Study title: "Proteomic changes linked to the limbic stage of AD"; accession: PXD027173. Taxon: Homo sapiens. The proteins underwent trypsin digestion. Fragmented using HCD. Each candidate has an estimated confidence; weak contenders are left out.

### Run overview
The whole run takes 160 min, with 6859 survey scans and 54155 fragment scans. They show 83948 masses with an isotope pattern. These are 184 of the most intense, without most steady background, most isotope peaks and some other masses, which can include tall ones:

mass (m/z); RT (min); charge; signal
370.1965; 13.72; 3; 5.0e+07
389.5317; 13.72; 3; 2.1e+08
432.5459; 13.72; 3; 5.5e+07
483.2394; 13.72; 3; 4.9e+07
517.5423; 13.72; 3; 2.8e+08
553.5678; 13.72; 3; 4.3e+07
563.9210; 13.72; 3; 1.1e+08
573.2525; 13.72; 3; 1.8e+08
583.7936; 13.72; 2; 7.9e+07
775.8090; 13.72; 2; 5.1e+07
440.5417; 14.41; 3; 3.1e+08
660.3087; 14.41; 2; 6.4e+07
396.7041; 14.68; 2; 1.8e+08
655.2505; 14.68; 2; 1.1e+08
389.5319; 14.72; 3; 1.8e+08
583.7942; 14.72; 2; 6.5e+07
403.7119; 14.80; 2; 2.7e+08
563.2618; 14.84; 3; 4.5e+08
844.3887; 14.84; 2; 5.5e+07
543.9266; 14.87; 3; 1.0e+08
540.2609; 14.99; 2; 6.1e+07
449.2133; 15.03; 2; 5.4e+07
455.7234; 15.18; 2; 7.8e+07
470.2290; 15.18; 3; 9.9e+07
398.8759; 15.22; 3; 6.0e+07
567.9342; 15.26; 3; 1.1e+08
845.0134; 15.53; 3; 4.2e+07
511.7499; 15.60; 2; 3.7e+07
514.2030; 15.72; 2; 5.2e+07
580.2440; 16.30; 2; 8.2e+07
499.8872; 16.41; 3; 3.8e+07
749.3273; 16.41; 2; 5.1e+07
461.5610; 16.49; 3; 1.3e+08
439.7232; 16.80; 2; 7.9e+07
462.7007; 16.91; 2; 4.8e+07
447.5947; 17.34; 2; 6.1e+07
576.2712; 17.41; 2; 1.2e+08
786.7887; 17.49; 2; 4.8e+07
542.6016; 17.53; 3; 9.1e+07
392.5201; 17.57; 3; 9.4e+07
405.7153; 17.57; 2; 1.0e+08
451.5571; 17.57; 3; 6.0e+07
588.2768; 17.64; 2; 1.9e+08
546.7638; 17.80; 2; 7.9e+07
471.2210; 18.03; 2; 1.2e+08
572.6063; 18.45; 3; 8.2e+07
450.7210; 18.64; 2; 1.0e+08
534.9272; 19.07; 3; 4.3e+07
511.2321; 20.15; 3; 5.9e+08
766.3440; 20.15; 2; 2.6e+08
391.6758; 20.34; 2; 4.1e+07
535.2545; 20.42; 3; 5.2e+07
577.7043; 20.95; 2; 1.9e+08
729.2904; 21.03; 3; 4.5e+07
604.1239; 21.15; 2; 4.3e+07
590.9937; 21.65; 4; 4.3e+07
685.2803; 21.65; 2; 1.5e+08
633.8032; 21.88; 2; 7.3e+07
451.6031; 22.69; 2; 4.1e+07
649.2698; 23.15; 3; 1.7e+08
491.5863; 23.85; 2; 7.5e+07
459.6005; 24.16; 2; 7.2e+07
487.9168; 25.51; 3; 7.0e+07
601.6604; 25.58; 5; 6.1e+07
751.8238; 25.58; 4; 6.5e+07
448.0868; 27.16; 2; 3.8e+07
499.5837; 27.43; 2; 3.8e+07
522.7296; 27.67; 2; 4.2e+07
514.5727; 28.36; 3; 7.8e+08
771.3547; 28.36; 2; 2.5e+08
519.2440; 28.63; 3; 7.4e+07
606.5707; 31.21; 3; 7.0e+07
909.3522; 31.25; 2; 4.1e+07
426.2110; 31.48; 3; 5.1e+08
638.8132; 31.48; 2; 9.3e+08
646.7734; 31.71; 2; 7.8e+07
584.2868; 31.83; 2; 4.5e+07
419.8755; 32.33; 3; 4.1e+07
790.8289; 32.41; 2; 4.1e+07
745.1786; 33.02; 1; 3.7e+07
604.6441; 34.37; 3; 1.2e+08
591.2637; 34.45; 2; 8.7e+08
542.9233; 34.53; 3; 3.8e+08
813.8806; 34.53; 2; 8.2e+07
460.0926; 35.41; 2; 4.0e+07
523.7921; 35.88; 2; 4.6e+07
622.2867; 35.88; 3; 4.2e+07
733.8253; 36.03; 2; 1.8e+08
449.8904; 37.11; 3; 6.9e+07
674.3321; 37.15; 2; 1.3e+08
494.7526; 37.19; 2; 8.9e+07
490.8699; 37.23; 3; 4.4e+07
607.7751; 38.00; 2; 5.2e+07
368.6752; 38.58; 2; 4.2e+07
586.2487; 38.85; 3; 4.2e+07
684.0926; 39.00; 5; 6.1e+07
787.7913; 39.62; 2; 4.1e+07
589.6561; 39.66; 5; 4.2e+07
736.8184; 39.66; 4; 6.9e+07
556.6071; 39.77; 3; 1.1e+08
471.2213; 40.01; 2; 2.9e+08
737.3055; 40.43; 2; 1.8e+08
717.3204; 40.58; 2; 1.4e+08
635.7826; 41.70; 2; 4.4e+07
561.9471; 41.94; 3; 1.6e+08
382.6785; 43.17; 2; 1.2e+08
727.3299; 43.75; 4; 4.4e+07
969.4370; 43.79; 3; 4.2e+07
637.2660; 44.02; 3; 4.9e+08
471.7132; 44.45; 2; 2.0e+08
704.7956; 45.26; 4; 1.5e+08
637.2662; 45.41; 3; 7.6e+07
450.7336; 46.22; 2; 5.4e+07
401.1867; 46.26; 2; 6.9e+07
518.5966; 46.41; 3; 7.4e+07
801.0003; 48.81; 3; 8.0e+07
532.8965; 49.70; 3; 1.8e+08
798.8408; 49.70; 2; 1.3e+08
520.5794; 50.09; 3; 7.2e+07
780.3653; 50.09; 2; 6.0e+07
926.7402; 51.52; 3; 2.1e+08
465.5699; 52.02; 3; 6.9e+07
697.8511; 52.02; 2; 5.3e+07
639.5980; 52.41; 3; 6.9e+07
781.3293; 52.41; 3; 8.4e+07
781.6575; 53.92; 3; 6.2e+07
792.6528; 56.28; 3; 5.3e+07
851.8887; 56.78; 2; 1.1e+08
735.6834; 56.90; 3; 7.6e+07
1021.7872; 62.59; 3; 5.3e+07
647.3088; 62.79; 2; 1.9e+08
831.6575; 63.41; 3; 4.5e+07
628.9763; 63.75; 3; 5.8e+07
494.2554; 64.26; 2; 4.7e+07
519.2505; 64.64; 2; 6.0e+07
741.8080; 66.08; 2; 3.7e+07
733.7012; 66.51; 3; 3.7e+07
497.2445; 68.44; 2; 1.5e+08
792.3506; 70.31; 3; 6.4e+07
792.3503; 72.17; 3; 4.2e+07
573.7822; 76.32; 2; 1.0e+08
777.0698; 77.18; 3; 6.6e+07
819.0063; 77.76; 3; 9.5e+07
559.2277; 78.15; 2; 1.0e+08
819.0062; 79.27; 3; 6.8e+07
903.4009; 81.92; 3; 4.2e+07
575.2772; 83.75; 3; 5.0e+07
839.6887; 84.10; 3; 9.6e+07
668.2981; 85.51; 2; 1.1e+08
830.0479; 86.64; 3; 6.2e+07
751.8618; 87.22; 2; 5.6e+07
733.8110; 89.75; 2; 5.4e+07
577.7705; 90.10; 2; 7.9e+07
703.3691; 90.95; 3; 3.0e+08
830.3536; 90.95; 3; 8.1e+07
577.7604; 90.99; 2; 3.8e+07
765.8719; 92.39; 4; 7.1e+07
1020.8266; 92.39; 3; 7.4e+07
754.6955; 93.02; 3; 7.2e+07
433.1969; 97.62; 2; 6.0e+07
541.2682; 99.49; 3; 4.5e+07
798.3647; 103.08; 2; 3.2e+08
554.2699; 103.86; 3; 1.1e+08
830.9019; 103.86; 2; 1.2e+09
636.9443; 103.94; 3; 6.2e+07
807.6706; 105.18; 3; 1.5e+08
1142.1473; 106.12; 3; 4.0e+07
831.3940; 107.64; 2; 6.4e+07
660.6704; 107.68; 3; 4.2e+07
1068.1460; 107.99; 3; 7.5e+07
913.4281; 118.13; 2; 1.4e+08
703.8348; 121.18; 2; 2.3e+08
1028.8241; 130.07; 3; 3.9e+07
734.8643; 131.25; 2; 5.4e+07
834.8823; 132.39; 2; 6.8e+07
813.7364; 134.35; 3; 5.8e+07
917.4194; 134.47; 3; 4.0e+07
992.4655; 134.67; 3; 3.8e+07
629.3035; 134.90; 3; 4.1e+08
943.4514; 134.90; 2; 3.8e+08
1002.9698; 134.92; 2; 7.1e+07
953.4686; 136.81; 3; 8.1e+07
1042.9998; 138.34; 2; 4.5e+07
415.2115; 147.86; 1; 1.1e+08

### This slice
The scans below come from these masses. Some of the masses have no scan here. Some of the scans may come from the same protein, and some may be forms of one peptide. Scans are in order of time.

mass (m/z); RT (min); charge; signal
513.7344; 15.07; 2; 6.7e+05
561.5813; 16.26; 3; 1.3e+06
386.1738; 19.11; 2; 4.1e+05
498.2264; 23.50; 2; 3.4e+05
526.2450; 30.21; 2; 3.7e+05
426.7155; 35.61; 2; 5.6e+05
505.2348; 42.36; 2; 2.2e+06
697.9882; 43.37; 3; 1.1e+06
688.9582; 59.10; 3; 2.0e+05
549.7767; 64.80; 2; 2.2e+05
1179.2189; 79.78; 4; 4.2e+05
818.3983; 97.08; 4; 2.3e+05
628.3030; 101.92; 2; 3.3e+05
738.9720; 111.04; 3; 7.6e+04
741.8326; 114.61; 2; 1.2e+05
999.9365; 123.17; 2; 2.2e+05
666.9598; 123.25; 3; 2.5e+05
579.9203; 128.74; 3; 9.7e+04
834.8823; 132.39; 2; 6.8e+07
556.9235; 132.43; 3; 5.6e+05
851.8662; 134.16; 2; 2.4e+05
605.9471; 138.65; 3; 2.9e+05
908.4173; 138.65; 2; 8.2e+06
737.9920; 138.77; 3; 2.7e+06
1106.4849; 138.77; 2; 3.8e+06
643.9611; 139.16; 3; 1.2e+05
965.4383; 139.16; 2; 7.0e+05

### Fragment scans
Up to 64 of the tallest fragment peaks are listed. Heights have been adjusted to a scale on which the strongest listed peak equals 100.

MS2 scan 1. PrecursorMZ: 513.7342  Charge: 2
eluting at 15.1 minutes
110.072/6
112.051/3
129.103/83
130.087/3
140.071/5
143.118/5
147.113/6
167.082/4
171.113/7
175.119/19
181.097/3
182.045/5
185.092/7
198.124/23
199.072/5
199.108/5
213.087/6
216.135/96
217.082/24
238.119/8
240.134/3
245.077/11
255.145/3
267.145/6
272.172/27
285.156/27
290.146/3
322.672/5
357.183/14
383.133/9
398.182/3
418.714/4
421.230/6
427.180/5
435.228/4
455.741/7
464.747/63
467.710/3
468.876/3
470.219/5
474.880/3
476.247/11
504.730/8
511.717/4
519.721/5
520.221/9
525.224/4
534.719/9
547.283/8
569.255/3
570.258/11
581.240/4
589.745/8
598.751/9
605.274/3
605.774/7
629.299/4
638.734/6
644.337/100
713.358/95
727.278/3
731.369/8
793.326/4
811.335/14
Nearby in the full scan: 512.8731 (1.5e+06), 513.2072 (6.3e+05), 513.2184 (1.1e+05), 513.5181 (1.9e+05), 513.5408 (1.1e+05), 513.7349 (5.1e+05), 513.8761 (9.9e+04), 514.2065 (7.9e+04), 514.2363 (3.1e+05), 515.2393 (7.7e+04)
Labelled peaks: y1 = 175.119; b2-H2O = 198.124; b2-NH3 = 199.108; b2 = 216.135; b3-H3PO4 = 285.156; y2 = 290.146; y6 2+ = 322.672; y7-H3PO4 2+ = 357.183; b3 = 383.133; y8-H3PO4 2+ = 421.230; prec-H3PO4 2+ = 464.747; y8 2+ = 470.219; y4 = 476.247; prec-H2O 2+ = 504.730; y5 = 547.283; y6 = 644.337; y7-H3PO4 = 713.358; y7-H2O = 793.326; y7 = 811.335
Match: SKS[+79.9663]PASVDR
Posterior probability: 0.99
Source protein: Serine/arginine-rich splicing factor 5 (SRSF5, Q13243)

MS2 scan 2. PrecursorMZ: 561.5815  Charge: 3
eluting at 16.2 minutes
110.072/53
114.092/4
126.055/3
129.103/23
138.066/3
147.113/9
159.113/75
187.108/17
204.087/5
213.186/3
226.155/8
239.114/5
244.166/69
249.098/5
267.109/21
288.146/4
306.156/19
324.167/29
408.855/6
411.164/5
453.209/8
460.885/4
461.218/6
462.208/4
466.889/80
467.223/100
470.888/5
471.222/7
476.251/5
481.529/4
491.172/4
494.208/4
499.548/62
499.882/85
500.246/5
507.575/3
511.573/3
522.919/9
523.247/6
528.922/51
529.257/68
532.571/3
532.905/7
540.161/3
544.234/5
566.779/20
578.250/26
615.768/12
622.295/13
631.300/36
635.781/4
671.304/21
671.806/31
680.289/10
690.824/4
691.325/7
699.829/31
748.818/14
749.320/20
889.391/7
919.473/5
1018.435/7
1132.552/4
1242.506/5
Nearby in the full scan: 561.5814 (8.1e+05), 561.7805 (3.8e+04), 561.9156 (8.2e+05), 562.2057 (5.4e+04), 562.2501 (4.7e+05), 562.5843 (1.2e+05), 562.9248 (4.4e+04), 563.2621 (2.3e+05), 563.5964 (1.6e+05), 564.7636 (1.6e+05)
Labelled peaks: imm(H) = 110.072; y1-H2O = 129.103; y1 = 147.113; a2 = 159.113; b2 = 187.108; y2-H2O = 226.155; internal HE-CO = 239.114; y2 = 244.166; internal HE-H2O = 249.098; internal HE = 267.109; b3-H2O = 306.156; b3 = 324.167; y3 = 411.164; b4 = 453.209; y4-H3PO4 = 476.251; y12 3+ = 499.548; y12 3+ 13C = 499.882; prec-H3PO4 3+ = 528.922; prec-H3PO4 3+ 13C = 529.257; y13 3+ = 532.571; y10-H3PO4 2+ = 566.779; y10 2+ = 615.768; y11-H3PO4 2+ = 631.300; b12-H3PO4 2+ = 671.304; b12-H3PO4 2+ 13C = 671.806; y11 2+ = 680.289; y12-H3PO4 2+ = 699.829; y12 2+ = 748.818; y12 2+ 13C = 749.320; y10-H3PO4 = 1132.552
Match: SVHESGQNNRYS[+79.9663]PK
Posterior probability: 0.99
Source protein: Neurabin-1 (PPP1R9A, Q9ULJ8)

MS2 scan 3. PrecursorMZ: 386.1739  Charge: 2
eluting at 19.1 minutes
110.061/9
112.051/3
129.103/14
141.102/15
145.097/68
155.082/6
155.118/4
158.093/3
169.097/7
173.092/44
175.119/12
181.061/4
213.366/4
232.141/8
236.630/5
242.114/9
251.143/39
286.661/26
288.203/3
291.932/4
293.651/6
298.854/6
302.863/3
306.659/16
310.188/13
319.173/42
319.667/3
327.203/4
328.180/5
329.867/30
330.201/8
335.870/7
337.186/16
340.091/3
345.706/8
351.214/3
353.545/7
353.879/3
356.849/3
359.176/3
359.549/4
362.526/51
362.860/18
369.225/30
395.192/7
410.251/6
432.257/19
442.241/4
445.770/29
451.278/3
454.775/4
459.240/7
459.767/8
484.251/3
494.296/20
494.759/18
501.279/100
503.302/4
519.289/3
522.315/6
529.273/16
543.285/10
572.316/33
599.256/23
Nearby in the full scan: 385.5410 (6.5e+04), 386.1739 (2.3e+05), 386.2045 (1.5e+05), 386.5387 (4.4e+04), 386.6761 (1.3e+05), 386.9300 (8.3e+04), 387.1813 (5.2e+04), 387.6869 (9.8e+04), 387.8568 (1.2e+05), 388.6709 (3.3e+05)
Labelled peaks: a2 = 145.097; b2-H2O = 155.082; y1-NH3 = 158.093; b2 = 173.092; y1 = 175.119; y2 = 232.141; b3-H3PO4 = 242.114; y5-H3PO4 2+ = 251.143; y6-H3PO4 2+ = 286.661; y3 = 319.173; prec-H3PO4 2+ = 337.186; b3 = 340.091; y4 = 432.257; y5-H3PO4 = 501.279; y6-H3PO4 = 572.316; y5 = 599.256
Match: TAS[+79.9663]LSGR
Posterior probability: 0.99
Source protein: Ethylmalonyl-CoA decarboxylase (ECHDC1, Q9NTX5)

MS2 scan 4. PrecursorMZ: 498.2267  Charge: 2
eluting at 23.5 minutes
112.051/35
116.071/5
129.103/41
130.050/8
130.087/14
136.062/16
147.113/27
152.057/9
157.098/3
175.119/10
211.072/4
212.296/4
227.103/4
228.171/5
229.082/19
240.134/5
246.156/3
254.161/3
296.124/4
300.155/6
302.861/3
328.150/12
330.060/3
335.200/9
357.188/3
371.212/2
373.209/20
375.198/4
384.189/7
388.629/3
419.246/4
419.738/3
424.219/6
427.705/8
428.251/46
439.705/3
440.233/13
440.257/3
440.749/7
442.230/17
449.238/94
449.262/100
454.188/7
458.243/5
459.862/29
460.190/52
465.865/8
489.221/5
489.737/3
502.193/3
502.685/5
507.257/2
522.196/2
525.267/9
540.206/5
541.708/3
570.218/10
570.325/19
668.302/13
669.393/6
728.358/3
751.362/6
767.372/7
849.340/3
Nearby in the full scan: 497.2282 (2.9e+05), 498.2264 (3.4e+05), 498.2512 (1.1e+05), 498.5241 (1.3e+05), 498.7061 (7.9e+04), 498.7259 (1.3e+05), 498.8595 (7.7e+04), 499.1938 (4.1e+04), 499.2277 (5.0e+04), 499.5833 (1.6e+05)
Labelled peaks: -
Match: no confident match

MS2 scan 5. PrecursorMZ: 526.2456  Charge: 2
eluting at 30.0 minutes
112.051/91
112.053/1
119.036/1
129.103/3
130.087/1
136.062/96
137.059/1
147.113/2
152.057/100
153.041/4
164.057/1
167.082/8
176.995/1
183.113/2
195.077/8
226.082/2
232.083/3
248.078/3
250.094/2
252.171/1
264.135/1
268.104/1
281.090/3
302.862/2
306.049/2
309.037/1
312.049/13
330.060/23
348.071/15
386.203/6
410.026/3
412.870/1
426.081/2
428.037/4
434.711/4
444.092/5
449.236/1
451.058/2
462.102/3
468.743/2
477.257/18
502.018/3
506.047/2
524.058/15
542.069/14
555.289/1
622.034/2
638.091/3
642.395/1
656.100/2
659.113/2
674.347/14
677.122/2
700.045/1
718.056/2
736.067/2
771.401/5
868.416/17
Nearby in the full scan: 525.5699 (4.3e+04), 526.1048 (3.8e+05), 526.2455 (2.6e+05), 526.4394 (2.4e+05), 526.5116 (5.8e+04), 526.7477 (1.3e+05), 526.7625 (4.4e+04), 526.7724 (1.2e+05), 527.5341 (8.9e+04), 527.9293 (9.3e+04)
Labelled peaks: y1-H2O = 129.103; y1-NH3 = 130.087; y1 = 147.113; b2-H3PO4 = 183.113; b2 = 281.090; y7 2+ = 386.203; prec-H3PO4 2+ = 477.257; y6 = 674.347; y7 = 771.401
Match: S[+79.9663]LPLENNGK
Posterior probability: 0.45
Other candidates: other, probability 0.55
Source protein: BRCA1-associated RING domain protein 1 (BARD1, Q99728), if the peptide is right

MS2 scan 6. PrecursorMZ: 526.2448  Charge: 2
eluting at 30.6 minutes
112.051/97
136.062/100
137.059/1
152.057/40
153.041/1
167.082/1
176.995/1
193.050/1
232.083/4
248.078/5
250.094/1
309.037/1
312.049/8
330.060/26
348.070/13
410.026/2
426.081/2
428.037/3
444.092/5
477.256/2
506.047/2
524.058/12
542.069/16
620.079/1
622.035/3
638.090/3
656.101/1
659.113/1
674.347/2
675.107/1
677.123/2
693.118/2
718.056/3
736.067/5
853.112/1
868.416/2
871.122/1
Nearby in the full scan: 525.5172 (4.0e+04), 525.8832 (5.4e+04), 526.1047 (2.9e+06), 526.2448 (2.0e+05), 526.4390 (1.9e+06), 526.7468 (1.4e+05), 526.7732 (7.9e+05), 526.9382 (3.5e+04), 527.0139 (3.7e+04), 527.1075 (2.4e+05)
Labelled peaks: prec-H3PO4 2+ = 477.256; y6 = 674.347
Match: S[+79.9663]LPLENNGK
Posterior probability: 0.40
Other candidates: other, probability 0.60
Source protein: BRCA1-associated RING domain protein 1 (BARD1, Q99728), if the peptide is right

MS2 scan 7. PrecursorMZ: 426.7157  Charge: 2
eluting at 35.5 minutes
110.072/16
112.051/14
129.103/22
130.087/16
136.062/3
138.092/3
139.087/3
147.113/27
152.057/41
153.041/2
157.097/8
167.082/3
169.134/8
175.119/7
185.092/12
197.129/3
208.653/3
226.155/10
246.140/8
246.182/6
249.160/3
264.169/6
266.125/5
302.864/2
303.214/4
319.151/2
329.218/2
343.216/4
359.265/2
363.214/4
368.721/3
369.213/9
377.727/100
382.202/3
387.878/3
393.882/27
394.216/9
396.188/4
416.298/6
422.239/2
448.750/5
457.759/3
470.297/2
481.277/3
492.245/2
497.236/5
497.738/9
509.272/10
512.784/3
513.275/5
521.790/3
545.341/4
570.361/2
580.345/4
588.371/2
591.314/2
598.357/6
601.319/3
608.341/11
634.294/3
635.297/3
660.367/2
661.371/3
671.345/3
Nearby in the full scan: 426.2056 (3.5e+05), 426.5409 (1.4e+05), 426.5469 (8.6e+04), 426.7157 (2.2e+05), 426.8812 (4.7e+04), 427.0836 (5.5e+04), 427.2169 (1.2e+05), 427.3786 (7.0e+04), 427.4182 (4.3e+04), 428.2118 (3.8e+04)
Labelled peaks: y1-H2O = 129.103; y1-NH3 = 130.087; y1 = 147.113; b2-H3PO4 = 167.082; y2 = 246.182; y6 2+ = 343.216; y3 = 359.265; prec-H3PO4 2+ = 377.727; b4-H3PO4 = 396.188; y4-NH3 = 470.297; b5-H3PO4 = 509.272; y5-H2O = 570.361; y5 = 588.371; b6-H3PO4 = 608.341
Match: S[+79.9663]PTQIVK
Posterior probability: 0.98
Source protein: Rho GTPase-activating protein 32 (ARHGAP32, A7KAX9)

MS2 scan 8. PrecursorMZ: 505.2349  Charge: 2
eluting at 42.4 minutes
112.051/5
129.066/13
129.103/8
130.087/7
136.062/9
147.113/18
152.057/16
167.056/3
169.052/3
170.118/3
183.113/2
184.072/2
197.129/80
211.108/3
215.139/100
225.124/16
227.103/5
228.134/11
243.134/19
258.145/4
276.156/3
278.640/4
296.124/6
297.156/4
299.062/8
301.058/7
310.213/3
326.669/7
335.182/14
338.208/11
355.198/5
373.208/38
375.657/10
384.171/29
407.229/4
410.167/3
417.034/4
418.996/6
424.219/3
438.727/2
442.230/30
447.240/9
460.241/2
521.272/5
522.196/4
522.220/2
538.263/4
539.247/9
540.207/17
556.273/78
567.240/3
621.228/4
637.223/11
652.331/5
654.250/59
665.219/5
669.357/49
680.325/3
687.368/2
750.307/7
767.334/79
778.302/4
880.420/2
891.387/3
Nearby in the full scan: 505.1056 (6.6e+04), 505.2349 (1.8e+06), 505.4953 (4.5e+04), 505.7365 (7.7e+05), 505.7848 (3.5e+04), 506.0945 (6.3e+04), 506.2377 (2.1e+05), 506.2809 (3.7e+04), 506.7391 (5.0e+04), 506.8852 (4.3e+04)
Labelled peaks: y1-H2O = 129.103; y1-NH3 = 130.087; y1 = 147.113; a2 = 215.139; b2-H2O = 225.124; internal PE = 227.103; internal LN = 228.134; b2 = 243.134; y2-H2O = 258.145; y2 = 276.156; y5-H3PO4 2+ = 278.640; y6-H3PO4 2+ = 335.182; b3-H2O = 338.208; y3-H2O = 355.198; y3 = 373.208; y6-NH3 2+ = 375.657; y6 2+ = 384.171; y4-H3PO4 = 442.230; y4-H2O = 522.196; y4 = 540.207; y5-H3PO4 = 556.273; y5-NH3 = 637.223; y5 = 654.250; y6-H3PO4 = 669.357; y6-NH3 = 750.307; y6 = 767.334; y7 = 880.420
Match: EILNS[+79.9663]PEK
Posterior probability: 0.99
Source protein: 14-3-3 protein zeta/delta (YWHAZ, P63104) (or a close relative)

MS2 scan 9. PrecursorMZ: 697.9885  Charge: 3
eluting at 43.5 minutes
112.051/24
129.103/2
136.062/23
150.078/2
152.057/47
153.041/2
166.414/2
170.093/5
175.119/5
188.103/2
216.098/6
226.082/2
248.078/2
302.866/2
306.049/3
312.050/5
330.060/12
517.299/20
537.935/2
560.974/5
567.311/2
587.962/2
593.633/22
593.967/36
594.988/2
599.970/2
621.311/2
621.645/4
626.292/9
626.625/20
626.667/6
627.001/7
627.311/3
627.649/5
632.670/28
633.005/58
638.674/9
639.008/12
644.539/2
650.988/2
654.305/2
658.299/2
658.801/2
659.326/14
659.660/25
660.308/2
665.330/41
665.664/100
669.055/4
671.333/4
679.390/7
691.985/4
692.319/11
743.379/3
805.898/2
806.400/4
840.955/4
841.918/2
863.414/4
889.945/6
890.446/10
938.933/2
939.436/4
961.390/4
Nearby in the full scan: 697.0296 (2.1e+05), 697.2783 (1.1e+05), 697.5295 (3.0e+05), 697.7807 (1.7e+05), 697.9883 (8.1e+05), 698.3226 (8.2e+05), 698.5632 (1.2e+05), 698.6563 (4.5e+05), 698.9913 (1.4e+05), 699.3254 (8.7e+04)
Labelled peaks: y1 = 175.119; a3 = 188.103; b3 = 216.098; y9 2+ = 517.299; y17 3+ = 626.292; y17 3+ 13C = 626.625; b14-H3PO4 2+ = 658.299; b14-H3PO4 2+ 13C = 658.801; prec-H3PO4 3+ = 665.330; y6 = 679.390; prec-H2O 3+ = 691.985; prec-NH3 3+ = 692.319; y15-H3PO4 2+ = 805.898; y17-H3PO4 2+ = 889.945; y17-H3PO4 2+ 13C = 890.446; y17 2+ = 938.933; y17 2+ 13C = 939.436; b11-H3PO4 = 961.390
Match: GGTPAGS[+79.9663]ARGS[+79.9663]PTRPNPPVR
Posterior probability: 0.90
Source protein: Dihydropyrimidinase-related protein 3 (DPYSL3, Q14195)

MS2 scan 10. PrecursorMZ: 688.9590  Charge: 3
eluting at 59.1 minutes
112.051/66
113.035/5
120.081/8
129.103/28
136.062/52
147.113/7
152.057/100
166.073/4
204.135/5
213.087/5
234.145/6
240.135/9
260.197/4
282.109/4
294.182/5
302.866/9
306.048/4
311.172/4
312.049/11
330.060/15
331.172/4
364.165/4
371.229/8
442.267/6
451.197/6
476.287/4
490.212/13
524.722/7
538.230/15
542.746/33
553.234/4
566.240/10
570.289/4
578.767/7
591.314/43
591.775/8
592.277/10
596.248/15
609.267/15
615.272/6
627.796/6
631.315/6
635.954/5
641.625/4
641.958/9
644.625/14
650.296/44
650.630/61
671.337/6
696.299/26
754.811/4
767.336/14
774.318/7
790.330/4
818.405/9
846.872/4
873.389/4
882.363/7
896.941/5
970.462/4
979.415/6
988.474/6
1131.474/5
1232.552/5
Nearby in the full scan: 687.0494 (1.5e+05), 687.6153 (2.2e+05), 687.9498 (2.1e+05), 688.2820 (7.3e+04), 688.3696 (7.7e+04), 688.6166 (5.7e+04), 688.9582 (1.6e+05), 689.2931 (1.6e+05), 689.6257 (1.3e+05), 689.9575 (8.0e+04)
Labelled peaks: imm(F) = 120.081; y1-H2O = 129.103; y1 = 147.113; y2 = 204.135; b2-H2O = 240.135; y3 = 364.165; b3 = 371.229; b4 = 442.267; y4 = 451.197; y10 2+ = 490.212; y11-H3PO4 2+ = 524.722; y5 = 538.230; y6 = 609.267; b7 = 671.337; y7 = 696.299; y8 = 767.336; b8 = 818.405; y9 = 882.363; y10 = 979.415; b10-H3PO4 = 988.474
Match: KELAGGDFTS[+79.9663]PDASASSC[+57.0215]GK
Posterior probability: 0.90
Other candidates: KELAGGDFT[+79.9663]SPDASASSC[+57.0215]GK, probability 0.10
Source protein: Neurabin-1 (PPP1R9A, Q9ULJ8)

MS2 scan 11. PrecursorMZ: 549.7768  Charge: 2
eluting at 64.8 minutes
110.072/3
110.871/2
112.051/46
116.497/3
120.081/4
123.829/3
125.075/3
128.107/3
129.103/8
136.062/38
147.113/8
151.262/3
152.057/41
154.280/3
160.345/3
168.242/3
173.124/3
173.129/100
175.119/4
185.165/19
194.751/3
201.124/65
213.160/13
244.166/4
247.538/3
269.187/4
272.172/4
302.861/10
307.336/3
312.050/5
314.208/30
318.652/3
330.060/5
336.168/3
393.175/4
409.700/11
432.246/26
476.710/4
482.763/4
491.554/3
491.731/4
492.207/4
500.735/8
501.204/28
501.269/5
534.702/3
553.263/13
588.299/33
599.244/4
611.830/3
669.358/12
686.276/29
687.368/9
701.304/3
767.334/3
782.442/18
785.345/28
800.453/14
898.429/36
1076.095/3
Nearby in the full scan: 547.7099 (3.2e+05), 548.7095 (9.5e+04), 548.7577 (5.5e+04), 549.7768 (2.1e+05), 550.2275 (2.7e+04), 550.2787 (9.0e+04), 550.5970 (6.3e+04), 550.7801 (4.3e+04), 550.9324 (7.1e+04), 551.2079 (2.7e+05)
Labelled peaks: y1-H2O = 129.103; y1 = 147.113; a2 = 173.129; internal LV-CO = 185.165; b2 = 201.124; internal LV = 213.160; b3 = 314.208; y7 2+ = 393.175; y4 = 432.246; y5-H3PO4 = 501.269; y6-H3PO4 = 588.299; y5 = 599.244; y6 = 686.276; y7-H3PO4 = 687.368; y7-H2O = 767.334; y7 = 785.345; y8-H3PO4 = 800.453; y8 = 898.429
Match: SLLVSS[+79.9663]PSTK
Posterior probability: 0.98
Source protein: Rho GTPase-activating protein 32 (ARHGAP32, A7KAX9)

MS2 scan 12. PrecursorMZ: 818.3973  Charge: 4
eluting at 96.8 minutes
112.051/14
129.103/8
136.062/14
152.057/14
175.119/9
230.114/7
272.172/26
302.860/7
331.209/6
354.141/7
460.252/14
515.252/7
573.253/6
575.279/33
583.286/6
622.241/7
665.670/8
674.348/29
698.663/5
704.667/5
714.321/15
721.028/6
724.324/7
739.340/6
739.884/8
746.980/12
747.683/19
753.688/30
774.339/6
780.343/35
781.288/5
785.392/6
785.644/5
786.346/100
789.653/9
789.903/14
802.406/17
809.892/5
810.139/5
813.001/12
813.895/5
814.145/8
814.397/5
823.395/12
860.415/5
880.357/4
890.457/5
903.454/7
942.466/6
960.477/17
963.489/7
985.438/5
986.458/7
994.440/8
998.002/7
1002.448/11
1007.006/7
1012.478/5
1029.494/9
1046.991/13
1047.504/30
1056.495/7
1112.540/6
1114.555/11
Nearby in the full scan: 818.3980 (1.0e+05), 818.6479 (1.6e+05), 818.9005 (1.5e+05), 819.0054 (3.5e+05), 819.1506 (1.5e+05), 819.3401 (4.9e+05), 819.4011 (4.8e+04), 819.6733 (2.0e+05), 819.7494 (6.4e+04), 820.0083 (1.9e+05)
Labelled peaks: y1 = 175.119; y3 = 331.209; y4 = 460.252; y10-H2O 2+ = 515.252; y5 = 575.279; y6 = 674.348; y7 = 802.406; prec-H2O 4+ = 813.895; prec-NH3 4+ = 814.145; prec-NH3 4+ 13C = 814.397; y8 = 903.454; y9-H2O = 942.466; y9 = 960.477; b18-H3PO4 2+ = 963.489; b19-H3PO4 2+ = 1007.006; b18 2+ = 1012.478; y10-H2O = 1029.494; b19-H2O 2+ = 1046.991; y10 = 1047.504; b20 2+ = 1112.540
Match: GSPTRPNPPVRN[+0.9840]LHQS[+79.9663]GFSLSGTQVDEGVR
Posterior probability: 0.65
Other candidates: GSPTRPNPPVRNLHQ[+0.9840]S[+79.9663]GFSLSGTQVDEGVR, probability 0.15; GSPTRPN[+0.9840]PPVRNLHQS[+79.9663]GFSLSGTQVDEGVR, probability 0.05
Source protein: Dihydropyrimidinase-related protein 3 (DPYSL3, Q14195)

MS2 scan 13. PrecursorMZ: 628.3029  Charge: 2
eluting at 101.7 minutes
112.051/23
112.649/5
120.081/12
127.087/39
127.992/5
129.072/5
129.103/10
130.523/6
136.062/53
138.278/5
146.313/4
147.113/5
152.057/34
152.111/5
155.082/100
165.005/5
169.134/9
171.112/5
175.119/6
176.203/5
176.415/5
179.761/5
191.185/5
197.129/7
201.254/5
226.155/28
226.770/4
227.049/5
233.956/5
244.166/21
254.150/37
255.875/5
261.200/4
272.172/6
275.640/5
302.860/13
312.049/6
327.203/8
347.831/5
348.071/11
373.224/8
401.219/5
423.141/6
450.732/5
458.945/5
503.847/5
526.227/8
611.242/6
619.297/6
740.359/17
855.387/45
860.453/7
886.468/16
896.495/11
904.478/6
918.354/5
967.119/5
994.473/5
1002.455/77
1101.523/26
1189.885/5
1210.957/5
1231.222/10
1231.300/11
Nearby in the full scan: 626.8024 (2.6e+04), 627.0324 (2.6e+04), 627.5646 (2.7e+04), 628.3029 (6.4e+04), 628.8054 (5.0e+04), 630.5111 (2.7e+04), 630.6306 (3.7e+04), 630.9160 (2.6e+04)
Labelled peaks: imm(F) = 120.081; a2 = 127.087; y1-H2O = 129.103; y1 = 147.113; b2 = 155.082; internal PV-CO = 169.134; internal PV = 197.129; a3 = 226.155; y2 = 244.166; b3 = 254.150; y3-H3PO4 = 327.203; a4 = 373.224; b4 = 401.219; y4 = 526.227; prec-H2O 2+ = 619.297; y6 = 740.359; y7 = 855.387; y8-H3PO4 = 904.478; y8 = 1002.455; y9 = 1101.523
Match: GPVFDLTTT[+79.9663]PK
Posterior probability: 0.90
Other candidates: GPVFDLTT[+79.9663]TPK, probability 0.05
Source protein: Dihydropyrimidinase-related protein 3 (DPYSL3, Q14195)

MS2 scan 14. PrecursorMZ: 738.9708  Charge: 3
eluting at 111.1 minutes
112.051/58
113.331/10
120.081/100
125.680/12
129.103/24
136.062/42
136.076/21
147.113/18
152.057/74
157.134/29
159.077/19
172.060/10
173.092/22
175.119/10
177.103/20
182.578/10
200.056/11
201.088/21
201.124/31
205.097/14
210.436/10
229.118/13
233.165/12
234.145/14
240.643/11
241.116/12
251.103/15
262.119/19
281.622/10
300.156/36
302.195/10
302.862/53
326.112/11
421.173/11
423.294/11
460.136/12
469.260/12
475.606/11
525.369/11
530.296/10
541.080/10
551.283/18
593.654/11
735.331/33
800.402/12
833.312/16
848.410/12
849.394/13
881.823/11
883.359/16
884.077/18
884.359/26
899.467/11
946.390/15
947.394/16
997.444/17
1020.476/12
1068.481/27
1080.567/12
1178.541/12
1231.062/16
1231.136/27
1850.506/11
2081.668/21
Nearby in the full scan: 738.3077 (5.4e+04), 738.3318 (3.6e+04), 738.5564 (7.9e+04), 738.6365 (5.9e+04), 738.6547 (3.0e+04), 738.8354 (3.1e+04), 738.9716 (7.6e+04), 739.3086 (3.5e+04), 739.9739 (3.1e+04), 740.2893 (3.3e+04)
Labelled peaks: imm(F) = 120.081; y1-H2O = 129.103; imm(Y) = 136.076; y1 = 147.113; a2 = 173.092; b2 = 201.088; y2 = 234.145; y5 = 551.283; y7-H3PO4 = 735.331; y7 = 833.312; y8-H3PO4 = 848.410; y8 = 946.390; y8 13C = 947.394
Match: AESEC[+57.0215]LESGASFLDS[+79.9663]PGYSK at M+1
Posterior probability: 0.90
Source protein: Rho GTPase-activating protein 32 (ARHGAP32, A7KAX9)

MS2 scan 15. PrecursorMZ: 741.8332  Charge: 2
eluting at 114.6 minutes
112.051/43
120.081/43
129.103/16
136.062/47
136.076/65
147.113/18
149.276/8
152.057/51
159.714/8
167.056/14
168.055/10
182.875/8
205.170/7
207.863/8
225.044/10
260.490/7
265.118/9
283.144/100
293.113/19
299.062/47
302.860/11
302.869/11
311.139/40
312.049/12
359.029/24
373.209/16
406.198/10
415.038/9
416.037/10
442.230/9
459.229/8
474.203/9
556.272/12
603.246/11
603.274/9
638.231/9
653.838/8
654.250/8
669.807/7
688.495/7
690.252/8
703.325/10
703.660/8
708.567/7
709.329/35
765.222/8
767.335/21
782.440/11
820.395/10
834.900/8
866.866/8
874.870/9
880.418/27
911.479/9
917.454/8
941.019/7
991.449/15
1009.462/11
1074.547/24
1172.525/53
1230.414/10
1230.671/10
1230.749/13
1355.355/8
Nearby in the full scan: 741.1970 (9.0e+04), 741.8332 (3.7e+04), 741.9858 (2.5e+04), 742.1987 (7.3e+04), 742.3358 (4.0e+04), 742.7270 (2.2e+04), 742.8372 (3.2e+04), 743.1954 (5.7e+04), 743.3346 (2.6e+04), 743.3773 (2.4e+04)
Relative to scan 8, this peptide measures about 473.20 Da heavier. Shared peaks include that scan's y1, y3, y5, y6 and y7.
Labelled peaks: imm(F) = 120.081; y1-H2O = 129.103; imm(Y) = 136.076; y1 = 147.113; internal YE-CO = 265.118; a2 = 283.144; internal YE = 293.113; b2 = 311.139; y3 = 373.209; internal YEI = 406.198; y4-H3PO4 = 442.230; b3 = 474.203; y5-H3PO4 = 556.272; b4 = 603.246; y5 = 654.250; y6 = 767.335; y7-H3PO4 = 782.440; y7 = 880.418; y8-H3PO4 = 911.479; y8-H2O = 991.449; y8 = 1009.462; y9-H3PO4 = 1074.547; y9 = 1172.525
Match: FYYEILNS[+79.9663]PEK
Posterior probability: 0.99
Source protein: 14-3-3 protein zeta/delta (YWHAZ, P63104) (or a close relative)

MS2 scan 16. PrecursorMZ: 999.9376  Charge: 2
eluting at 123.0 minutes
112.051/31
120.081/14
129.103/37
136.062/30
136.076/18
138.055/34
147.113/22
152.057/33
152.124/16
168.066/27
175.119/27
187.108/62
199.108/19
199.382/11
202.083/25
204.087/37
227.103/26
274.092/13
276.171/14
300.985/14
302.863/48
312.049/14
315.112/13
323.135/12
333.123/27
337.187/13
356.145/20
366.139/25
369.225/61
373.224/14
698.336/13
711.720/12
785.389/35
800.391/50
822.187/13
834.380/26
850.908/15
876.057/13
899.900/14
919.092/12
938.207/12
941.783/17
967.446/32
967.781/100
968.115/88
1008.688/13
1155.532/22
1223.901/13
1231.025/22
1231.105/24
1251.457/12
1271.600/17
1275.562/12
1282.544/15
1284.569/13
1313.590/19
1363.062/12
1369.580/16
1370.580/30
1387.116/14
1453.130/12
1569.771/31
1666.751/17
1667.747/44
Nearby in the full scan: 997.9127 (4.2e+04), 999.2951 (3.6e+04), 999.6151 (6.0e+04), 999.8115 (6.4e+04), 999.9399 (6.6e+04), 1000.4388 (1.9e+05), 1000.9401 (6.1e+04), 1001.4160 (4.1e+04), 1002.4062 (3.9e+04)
Labelled peaks: imm(F) = 120.081; y1 = 175.119; b2 = 202.083; b3-H2O = 315.112; b3 = 333.123; y3 = 369.225; y11-H3PO4 = 1271.600; y10 = 1282.544; y11 = 1369.580; y14 = 1666.751
Match: NSMPTVSFLDQDQS[+79.9663]PPR
Posterior probability: 0.90
Source protein: Rho GTPase-activating protein 32 (ARHGAP32, A7KAX9)

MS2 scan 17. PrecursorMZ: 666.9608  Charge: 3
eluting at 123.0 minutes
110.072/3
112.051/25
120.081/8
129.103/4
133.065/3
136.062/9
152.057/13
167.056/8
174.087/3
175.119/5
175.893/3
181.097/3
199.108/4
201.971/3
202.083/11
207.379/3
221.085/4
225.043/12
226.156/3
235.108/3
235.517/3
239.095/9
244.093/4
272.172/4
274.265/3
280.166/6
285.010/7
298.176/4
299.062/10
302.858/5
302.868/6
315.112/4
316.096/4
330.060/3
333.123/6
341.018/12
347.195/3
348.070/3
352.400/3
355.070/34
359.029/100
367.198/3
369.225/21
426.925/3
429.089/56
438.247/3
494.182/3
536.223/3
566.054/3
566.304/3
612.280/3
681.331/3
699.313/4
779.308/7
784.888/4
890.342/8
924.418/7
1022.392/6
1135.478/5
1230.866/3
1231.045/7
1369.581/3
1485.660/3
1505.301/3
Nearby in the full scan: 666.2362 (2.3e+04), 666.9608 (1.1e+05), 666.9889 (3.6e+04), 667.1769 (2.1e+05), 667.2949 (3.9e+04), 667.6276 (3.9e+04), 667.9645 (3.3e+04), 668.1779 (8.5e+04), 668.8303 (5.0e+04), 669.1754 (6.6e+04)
The same neutral mass as scan 16, at another charge and at about the same time. Shared peaks include that scan's b2, b3, y1, y3 and y11.
Labelled peaks: imm(F) = 120.081; a2 = 174.087; y1 = 175.119; b2 = 202.083; y2 = 272.172; internal PTV-H2O = 280.166; internal PTV = 298.176; b3-H2O = 315.112; b3-NH3 = 316.096; b3 = 333.123; y3 = 369.225; y4-H3PO4 = 438.247; y4 = 536.223; y5-H3PO4 = 566.304; b6-H2O = 612.280; y6-H3PO4 = 681.331; b7-H2O = 699.313; y6 = 779.308; y14-H3PO4 2+ = 784.888; y7-NH3 = 890.342; y8-H3PO4 = 924.418; y8 = 1022.392; y9 = 1135.478; y11 = 1369.581
Match: NSMPTVSFLDQDQS[+79.9663]PPR
Posterior probability: 0.99
Source protein: Rho GTPase-activating protein 32 (ARHGAP32, A7KAX9)

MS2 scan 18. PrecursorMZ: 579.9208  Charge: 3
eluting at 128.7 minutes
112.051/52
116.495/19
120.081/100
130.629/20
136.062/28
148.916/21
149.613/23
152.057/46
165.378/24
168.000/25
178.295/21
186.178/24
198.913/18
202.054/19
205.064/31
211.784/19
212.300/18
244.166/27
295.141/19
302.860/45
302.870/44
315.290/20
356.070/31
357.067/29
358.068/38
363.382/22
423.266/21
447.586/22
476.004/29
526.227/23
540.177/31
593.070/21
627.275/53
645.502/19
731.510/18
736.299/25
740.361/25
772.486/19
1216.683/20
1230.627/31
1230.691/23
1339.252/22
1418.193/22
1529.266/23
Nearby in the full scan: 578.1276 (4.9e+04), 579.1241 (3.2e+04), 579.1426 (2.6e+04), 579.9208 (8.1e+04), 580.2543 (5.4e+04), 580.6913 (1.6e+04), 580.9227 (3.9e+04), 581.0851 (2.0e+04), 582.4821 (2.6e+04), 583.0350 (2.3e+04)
Relative to scan 13, the neutral mass is about 482.15 Da heavier. Recurring here: scan 13's y2, y4 and y6. Moved by the same mass: that scan's b3 to 736.299 (b7 here).
Labelled peaks: imm(F) = 120.081; b2 = 205.064; y2 = 244.166; y4 = 526.227; b5 = 540.177; y5 = 627.275; b7 = 736.299; y6 = 740.361
Match: GM[+15.9949]YDGPVFDLTTT[+79.9663]PK
Posterior probability: 0.85
Other candidates: GM[+15.9949]YDGPVFDLTT[+79.9663]TPK, probability 0.15
Source protein: Dihydropyrimidinase-related protein 3 (DPYSL3, Q14195)

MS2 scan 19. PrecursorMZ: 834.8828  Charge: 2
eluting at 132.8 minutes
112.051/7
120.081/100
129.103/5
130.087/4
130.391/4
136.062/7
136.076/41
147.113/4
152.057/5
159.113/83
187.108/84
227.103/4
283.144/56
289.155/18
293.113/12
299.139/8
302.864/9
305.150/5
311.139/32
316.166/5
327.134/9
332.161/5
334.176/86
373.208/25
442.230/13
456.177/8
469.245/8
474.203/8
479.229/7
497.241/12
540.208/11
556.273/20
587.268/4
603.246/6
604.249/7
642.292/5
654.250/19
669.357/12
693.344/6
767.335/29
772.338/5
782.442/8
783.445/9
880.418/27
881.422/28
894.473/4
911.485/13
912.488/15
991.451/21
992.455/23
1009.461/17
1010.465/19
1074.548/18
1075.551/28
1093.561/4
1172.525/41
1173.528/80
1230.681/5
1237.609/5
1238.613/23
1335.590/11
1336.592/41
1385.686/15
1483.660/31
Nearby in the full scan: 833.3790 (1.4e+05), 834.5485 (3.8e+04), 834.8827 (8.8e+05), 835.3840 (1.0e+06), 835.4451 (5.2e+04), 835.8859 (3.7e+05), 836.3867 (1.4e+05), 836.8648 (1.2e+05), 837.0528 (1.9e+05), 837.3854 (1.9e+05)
Against scan 15, the neutral mass is about 186.10 Da heavier. Recurring here: that scan's y1, y3, y5, y6, y7, y8 and y9. Moved by the same mass: scan 15's b2 to 497.241 (b4 here).
Labelled peaks: imm(F) = 120.081; y1-H2O = 129.103; y1-NH3 = 130.087; imm(Y) = 136.076; y1 = 147.113; a2 = 159.113; b2 = 187.108; internal PE = 227.103; internal FY-CO = 283.144; internal YE = 293.113; internal YY-CO = 299.139; internal FY = 311.139; b3-H2O = 316.166; internal YY = 327.134; b3 = 334.176; y3 = 373.208; y4-H3PO4 = 442.230; internal YYE = 456.177; a4 = 469.245; internal FYY = 474.203; b4-H2O = 479.229; b4 = 497.241; y4 = 540.208; y5-H3PO4 = 556.273; internal FYYE = 603.246; b5-H2O = 642.292; y5 = 654.250; y6-H3PO4 = 669.357; y6 = 767.335; y7-H3PO4 = 782.442; y7 = 880.418; y7 13C = 881.422; y8-H3PO4 = 911.485; y8-H3PO4 13C = 912.488; y8-H2O = 991.451; y8-H2O 13C = 992.455; y8 = 1009.461; y8 13C = 1010.465; y9-H3PO4 = 1074.548; y9 = 1172.525; y10-H3PO4 = 1237.609; y10 = 1335.590
Match: SVFYYEILNS[+79.9663]PEK
Posterior probability: 0.99
Source protein: 14-3-3 protein zeta/delta (YWHAZ, P63104) (or a close relative)

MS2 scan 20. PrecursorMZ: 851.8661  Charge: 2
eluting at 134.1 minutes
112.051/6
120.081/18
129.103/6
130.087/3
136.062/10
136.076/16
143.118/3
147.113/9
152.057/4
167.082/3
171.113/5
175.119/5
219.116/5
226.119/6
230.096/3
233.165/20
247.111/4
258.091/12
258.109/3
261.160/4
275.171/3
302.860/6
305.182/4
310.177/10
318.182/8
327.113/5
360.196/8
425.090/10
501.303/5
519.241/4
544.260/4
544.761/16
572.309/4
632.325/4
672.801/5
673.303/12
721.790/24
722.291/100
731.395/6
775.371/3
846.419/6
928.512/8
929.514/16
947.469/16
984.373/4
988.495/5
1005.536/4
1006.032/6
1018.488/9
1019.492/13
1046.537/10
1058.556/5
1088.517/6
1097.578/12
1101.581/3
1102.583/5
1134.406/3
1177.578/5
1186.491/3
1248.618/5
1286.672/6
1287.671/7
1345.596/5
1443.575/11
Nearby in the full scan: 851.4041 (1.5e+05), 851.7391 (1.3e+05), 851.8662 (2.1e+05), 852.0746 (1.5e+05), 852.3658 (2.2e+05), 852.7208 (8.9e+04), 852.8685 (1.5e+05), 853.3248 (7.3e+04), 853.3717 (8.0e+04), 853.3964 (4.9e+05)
Labelled peaks: imm(F) = 120.081; y1-H2O = 129.103; y1-NH3 = 130.087; imm(Y) = 136.076; y1 = 147.113; a2 = 233.165; b2 = 261.160; y2 = 310.177; internal PC[+57.0215]S[+79.9663] = 425.090; y9-H3PO4 2+ = 544.260; y4 = 572.309; y11-H3PO4 2+ = 672.801; y11 2+ = 721.790; y8 = 1018.488
Match: FIPC[+57.0215]S[+79.9663]PFSDYVYK
Posterior probability: 0.99
Source protein: Dihydropyrimidinase-related protein 3 (DPYSL3, Q14195)

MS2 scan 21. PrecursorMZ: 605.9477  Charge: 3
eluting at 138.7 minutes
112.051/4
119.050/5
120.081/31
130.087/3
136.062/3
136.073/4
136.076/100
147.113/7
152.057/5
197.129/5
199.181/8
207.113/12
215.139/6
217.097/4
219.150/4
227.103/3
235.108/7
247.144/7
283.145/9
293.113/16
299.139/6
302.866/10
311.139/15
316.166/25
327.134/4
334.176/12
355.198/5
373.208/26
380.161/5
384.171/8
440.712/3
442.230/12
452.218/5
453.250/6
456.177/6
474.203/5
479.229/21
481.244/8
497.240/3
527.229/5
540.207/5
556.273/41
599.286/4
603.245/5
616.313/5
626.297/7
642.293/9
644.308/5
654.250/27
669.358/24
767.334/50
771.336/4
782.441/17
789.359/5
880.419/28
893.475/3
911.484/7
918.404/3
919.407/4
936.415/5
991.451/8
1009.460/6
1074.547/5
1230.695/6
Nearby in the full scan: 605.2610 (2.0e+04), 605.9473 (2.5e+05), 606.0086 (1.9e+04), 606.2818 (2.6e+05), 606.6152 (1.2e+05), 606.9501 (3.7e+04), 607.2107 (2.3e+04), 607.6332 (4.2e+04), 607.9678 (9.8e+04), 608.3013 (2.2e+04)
Compared with scan 19, this peptide measures about 147.07 Da heavier. Shared peaks include that scan's y1, y3, y4, y5, y6, y7 and y8. Shifted by that mass: that scan's b2 to 334.176 (b3 here), b3 to 481.244 (b4 here), b4 to 644.308 (b5 here).
Labelled peaks: imm(F) = 120.081; y1-NH3 = 130.087; imm(Y) = 136.076; y1 = 147.113; a2 = 207.113; b2-H2O = 217.097; internal VF-CO = 219.150; internal PE = 227.103; b2 = 235.108; internal VF = 247.144; internal FY-CO = 283.145; internal YE = 293.113; internal YY-CO = 299.139; internal FY = 311.139; b3-H2O = 316.166; internal YY = 327.134; b3 = 334.176; y3-H2O = 355.198; y3 = 373.208; y6 2+ = 384.171; y7 2+ = 440.712; y4-H3PO4 = 442.230; a4 = 453.250; internal YYE = 456.177; internal FYY = 474.203; b4 = 481.244; internal SVFY = 497.240; y4 = 540.207; y5-H3PO4 = 556.273; internal FYYE = 603.245; a5 = 616.313; b5-H2O = 626.297; b5 = 644.308; y5 = 654.250; y6-H3PO4 = 669.358; y6 = 767.334; y7-H3PO4 = 782.441; b6-H2O = 789.359; y7 = 880.419; y8-H3PO4 = 911.484; b7-H2O = 918.404; b7 = 936.415; y8-H2O = 991.451; y8 = 1009.460; y9-H3PO4 = 1074.547
Match: FSVFYYEILNS[+79.9663]PEK
Posterior probability: 0.99
Source protein: 14-3-3 protein zeta/delta (YWHAZ, P63104) (or a close relative)

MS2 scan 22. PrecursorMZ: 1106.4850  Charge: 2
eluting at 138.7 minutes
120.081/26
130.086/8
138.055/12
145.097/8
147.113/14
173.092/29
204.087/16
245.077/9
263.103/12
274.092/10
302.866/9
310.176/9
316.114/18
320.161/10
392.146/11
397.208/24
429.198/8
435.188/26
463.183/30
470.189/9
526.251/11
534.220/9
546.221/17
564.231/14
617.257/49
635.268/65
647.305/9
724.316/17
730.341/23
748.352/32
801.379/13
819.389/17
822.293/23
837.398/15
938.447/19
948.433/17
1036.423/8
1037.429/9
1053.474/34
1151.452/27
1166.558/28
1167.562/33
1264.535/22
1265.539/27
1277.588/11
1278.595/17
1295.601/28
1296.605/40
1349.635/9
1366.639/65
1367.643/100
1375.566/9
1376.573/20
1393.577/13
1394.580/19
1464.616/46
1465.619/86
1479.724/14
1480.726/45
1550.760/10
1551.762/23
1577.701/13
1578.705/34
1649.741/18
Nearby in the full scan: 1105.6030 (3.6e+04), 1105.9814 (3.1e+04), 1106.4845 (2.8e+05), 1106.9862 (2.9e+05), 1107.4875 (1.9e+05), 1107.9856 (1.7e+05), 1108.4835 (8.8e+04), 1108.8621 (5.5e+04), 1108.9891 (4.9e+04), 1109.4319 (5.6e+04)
Labelled peaks: imm(F) = 120.081; y1-NH3 = 130.086; a2 = 145.097; y1 = 147.113; b2 = 173.092; internal DE = 245.077; internal FD = 263.103; y2 = 310.176; internal DEA = 316.114; b3 = 320.161; internal FDE = 392.146; y3 = 397.208; internal DEAI = 429.198; b4 = 435.188; internal AFDE = 463.183; y4 = 526.251; b5-H2O = 546.221; b5 = 564.231; b6-H2O = 617.257; b6 = 635.268; y6-H3PO4 = 724.316; b7-H2O = 730.341; b7 = 748.352; b8-H2O = 801.379; b8 = 819.389; y6 = 822.293; y7-H3PO4 = 837.398; y8-H3PO4 = 938.447; b9 = 948.433; y8 = 1036.423; y8 13C = 1037.429; y9-H3PO4 = 1053.474; y9 = 1151.452; y10-H3PO4 = 1166.558; y10-H3PO4 13C = 1167.562; y10 = 1264.535; y10 13C = 1265.539; b12 = 1277.588; b12 13C = 1278.595; y11-H3PO4 = 1295.601; y11-H3PO4 13C = 1296.605; y12-H3PO4 = 1366.639; y12-H3PO4 13C = 1367.643; y11-H2O = 1375.566; y11 = 1393.577; y11 13C = 1394.580; y12 = 1464.616; y13-H3PO4 = 1479.724; y14-H3PO4 = 1550.760; y13 = 1577.701
Match: TAFDEAIAELDTLS[+79.9663]EESYK
Posterior probability: 0.95
Source protein: 14-3-3 protein zeta/delta (YWHAZ, P63104)

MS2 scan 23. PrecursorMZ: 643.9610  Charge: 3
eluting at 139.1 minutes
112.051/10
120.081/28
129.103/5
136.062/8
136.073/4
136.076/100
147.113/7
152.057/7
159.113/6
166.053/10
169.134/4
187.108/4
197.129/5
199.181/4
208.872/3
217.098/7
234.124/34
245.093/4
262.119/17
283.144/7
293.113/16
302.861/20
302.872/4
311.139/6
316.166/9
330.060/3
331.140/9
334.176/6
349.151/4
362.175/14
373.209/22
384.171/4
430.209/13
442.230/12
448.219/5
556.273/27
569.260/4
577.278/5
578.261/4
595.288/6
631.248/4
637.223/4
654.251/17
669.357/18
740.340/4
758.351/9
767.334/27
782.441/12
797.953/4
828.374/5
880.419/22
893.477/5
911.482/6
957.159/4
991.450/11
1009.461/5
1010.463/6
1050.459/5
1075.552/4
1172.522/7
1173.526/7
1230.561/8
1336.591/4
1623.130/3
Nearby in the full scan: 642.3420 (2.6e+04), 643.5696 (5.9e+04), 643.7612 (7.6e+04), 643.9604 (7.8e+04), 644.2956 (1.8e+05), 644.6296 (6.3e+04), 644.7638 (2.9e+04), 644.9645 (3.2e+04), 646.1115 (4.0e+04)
Relative to scan 21, the neutral mass is about 114.04 Da heavier. Recurring here: that scan's y1, y3, y5, y6, y6 2+, y7 and y8. Shifted by that mass: that scan's b2 to 349.151 (b3 here), b3 to 448.219 (b4 here), b4 to 595.288 (b5 here), b5 to 758.351 (b6 here), b7 to 1050.459 (b8 here).
Labelled peaks: imm(F) = 120.081; y1-H2O = 129.103; imm(Y) = 136.076; y1 = 147.113; y3 2+ = 187.108; a2 = 234.124; b2-NH3 = 245.093; b2 = 262.119; internal FY-CO = 283.144; internal YE = 293.113; internal FY = 311.139; internal FSV-H2O = 316.166; b3-H2O = 331.140; internal FSV = 334.176; b3 = 349.151; y3 = 373.209; y6 2+ = 384.171; b4-H2O = 430.209; y4-H3PO4 = 442.230; b4 = 448.219; y5-H3PO4 = 556.273; internal YYEI = 569.260; b5-H2O = 577.278; b5-NH3 = 578.261; b5 = 595.288; y5-NH3 = 637.223; y5 = 654.251; y6-H3PO4 = 669.357; b6-H2O = 740.340; b6 = 758.351; y6 = 767.334; y7-H3PO4 = 782.441; y7 = 880.419; y8-H3PO4 = 911.482; y8-H2O = 991.450; y8 = 1009.461; y8 13C = 1010.463; b8 = 1050.459; y9 = 1172.522; y9 13C = 1173.526
Match: NFSVFYYEILNS[+79.9663]PEK
Posterior probability: 0.99
Source protein: 14-3-3 protein zeta/delta (YWHAZ, P63104) (or a close relative)

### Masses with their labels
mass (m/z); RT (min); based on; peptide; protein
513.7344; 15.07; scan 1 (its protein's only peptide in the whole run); SKS[+79.9663]PASVDR; SRSF5 (rests on one peptide)
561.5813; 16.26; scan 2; SVHESGQNNRYS[+79.9663]PK; PPP1R9A
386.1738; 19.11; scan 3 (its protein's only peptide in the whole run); TAS[+79.9663]LSGR; ECHDC1 (rests on one peptide)
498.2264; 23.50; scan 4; not assigned; -
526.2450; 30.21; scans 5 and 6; S[+79.9663]LPLENNGK (only a guess); BARD1, if the peptide is right
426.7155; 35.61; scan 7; S[+79.9663]PTQIVK; ARHGAP32
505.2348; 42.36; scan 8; EILNS[+79.9663]PEK; YWHAZ (or a close relative)
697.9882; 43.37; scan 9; GGTPAGS[+79.9663]ARGS[+79.9663]PTRPNPPVR; DPYSL3
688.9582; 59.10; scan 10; KELAGGDFTS[+79.9663]PDASASSC[+57.0215]GK (site uncertain); PPP1R9A
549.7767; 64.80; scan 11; SLLVSS[+79.9663]PSTK; ARHGAP32
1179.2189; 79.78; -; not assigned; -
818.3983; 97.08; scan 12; GSPTRPNPPVRN[+0.9840]LHQS[+79.9663]GFSLSGTQVDEGVR (uncertain); DPYSL3
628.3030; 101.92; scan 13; GPVFDLTTT[+79.9663]PK (site uncertain); DPYSL3
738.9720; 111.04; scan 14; AESEC[+57.0215]LESGASFLDS[+79.9663]PGYSK at M+1; ARHGAP32
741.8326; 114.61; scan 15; FYYEILNS[+79.9663]PEK; YWHAZ (or a close relative)
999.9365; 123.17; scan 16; NSMPTVSFLDQDQS[+79.9663]PPR; ARHGAP32
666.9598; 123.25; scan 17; NSMPTVSFLDQDQS[+79.9663]PPR; ARHGAP32
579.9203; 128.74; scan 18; GM[+15.9949]YDGPVFDLTTT[+79.9663]PK (site uncertain); DPYSL3
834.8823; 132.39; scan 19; SVFYYEILNS[+79.9663]PEK; YWHAZ (or a close relative)
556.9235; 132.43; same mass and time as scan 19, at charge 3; SVFYYEILNS[+79.9663]PEK; YWHAZ (or a close relative)
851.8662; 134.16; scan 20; FIPC[+57.0215]S[+79.9663]PFSDYVYK; DPYSL3
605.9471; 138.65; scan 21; FSVFYYEILNS[+79.9663]PEK; YWHAZ (or a close relative)
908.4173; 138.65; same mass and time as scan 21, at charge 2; FSVFYYEILNS[+79.9663]PEK; YWHAZ (or a close relative)
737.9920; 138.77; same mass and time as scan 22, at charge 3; TAFDEAIAELDTLS[+79.9663]EESYK; YWHAZ
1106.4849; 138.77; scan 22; TAFDEAIAELDTLS[+79.9663]EESYK; YWHAZ
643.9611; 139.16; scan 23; NFSVFYYEILNS[+79.9663]PEK; YWHAZ (or a close relative)
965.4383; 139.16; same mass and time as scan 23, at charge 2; NFSVFYYEILNS[+79.9663]PEK; YWHAZ (or a close relative)

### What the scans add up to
- Scans 2 and 10: 2 peptides of Neurabin-1 (PPP1R9A, Q9ULJ8). These scans cover residues 149-162 and 362-381 of its 1098 residues.
- Scans 7, 11, 14, 16 and 17: 4 peptides of Rho GTPase-activating protein 32 (ARHGAP32, A7KAX9). These scans cover residues 587-596, 807-826, 952-958 and 1190-1206 of its 2087 residues.
- Scans 8, 15, 19, 21, 22 and 23: 6 peptides of 14-3-3 protein zeta/delta (YWHAZ, P63104). These scans cover residues 173-187 and 194-212 of its 245 residues. 5 of the peptides could also come from a close relative.
- Scans 9, 12, 13, 18 and 20: 5 peptides of Dihydropyrimidinase-related protein 3 (DPYSL3, Q14195). These scans cover residues 468-480 and 497-550 of its 570 residues.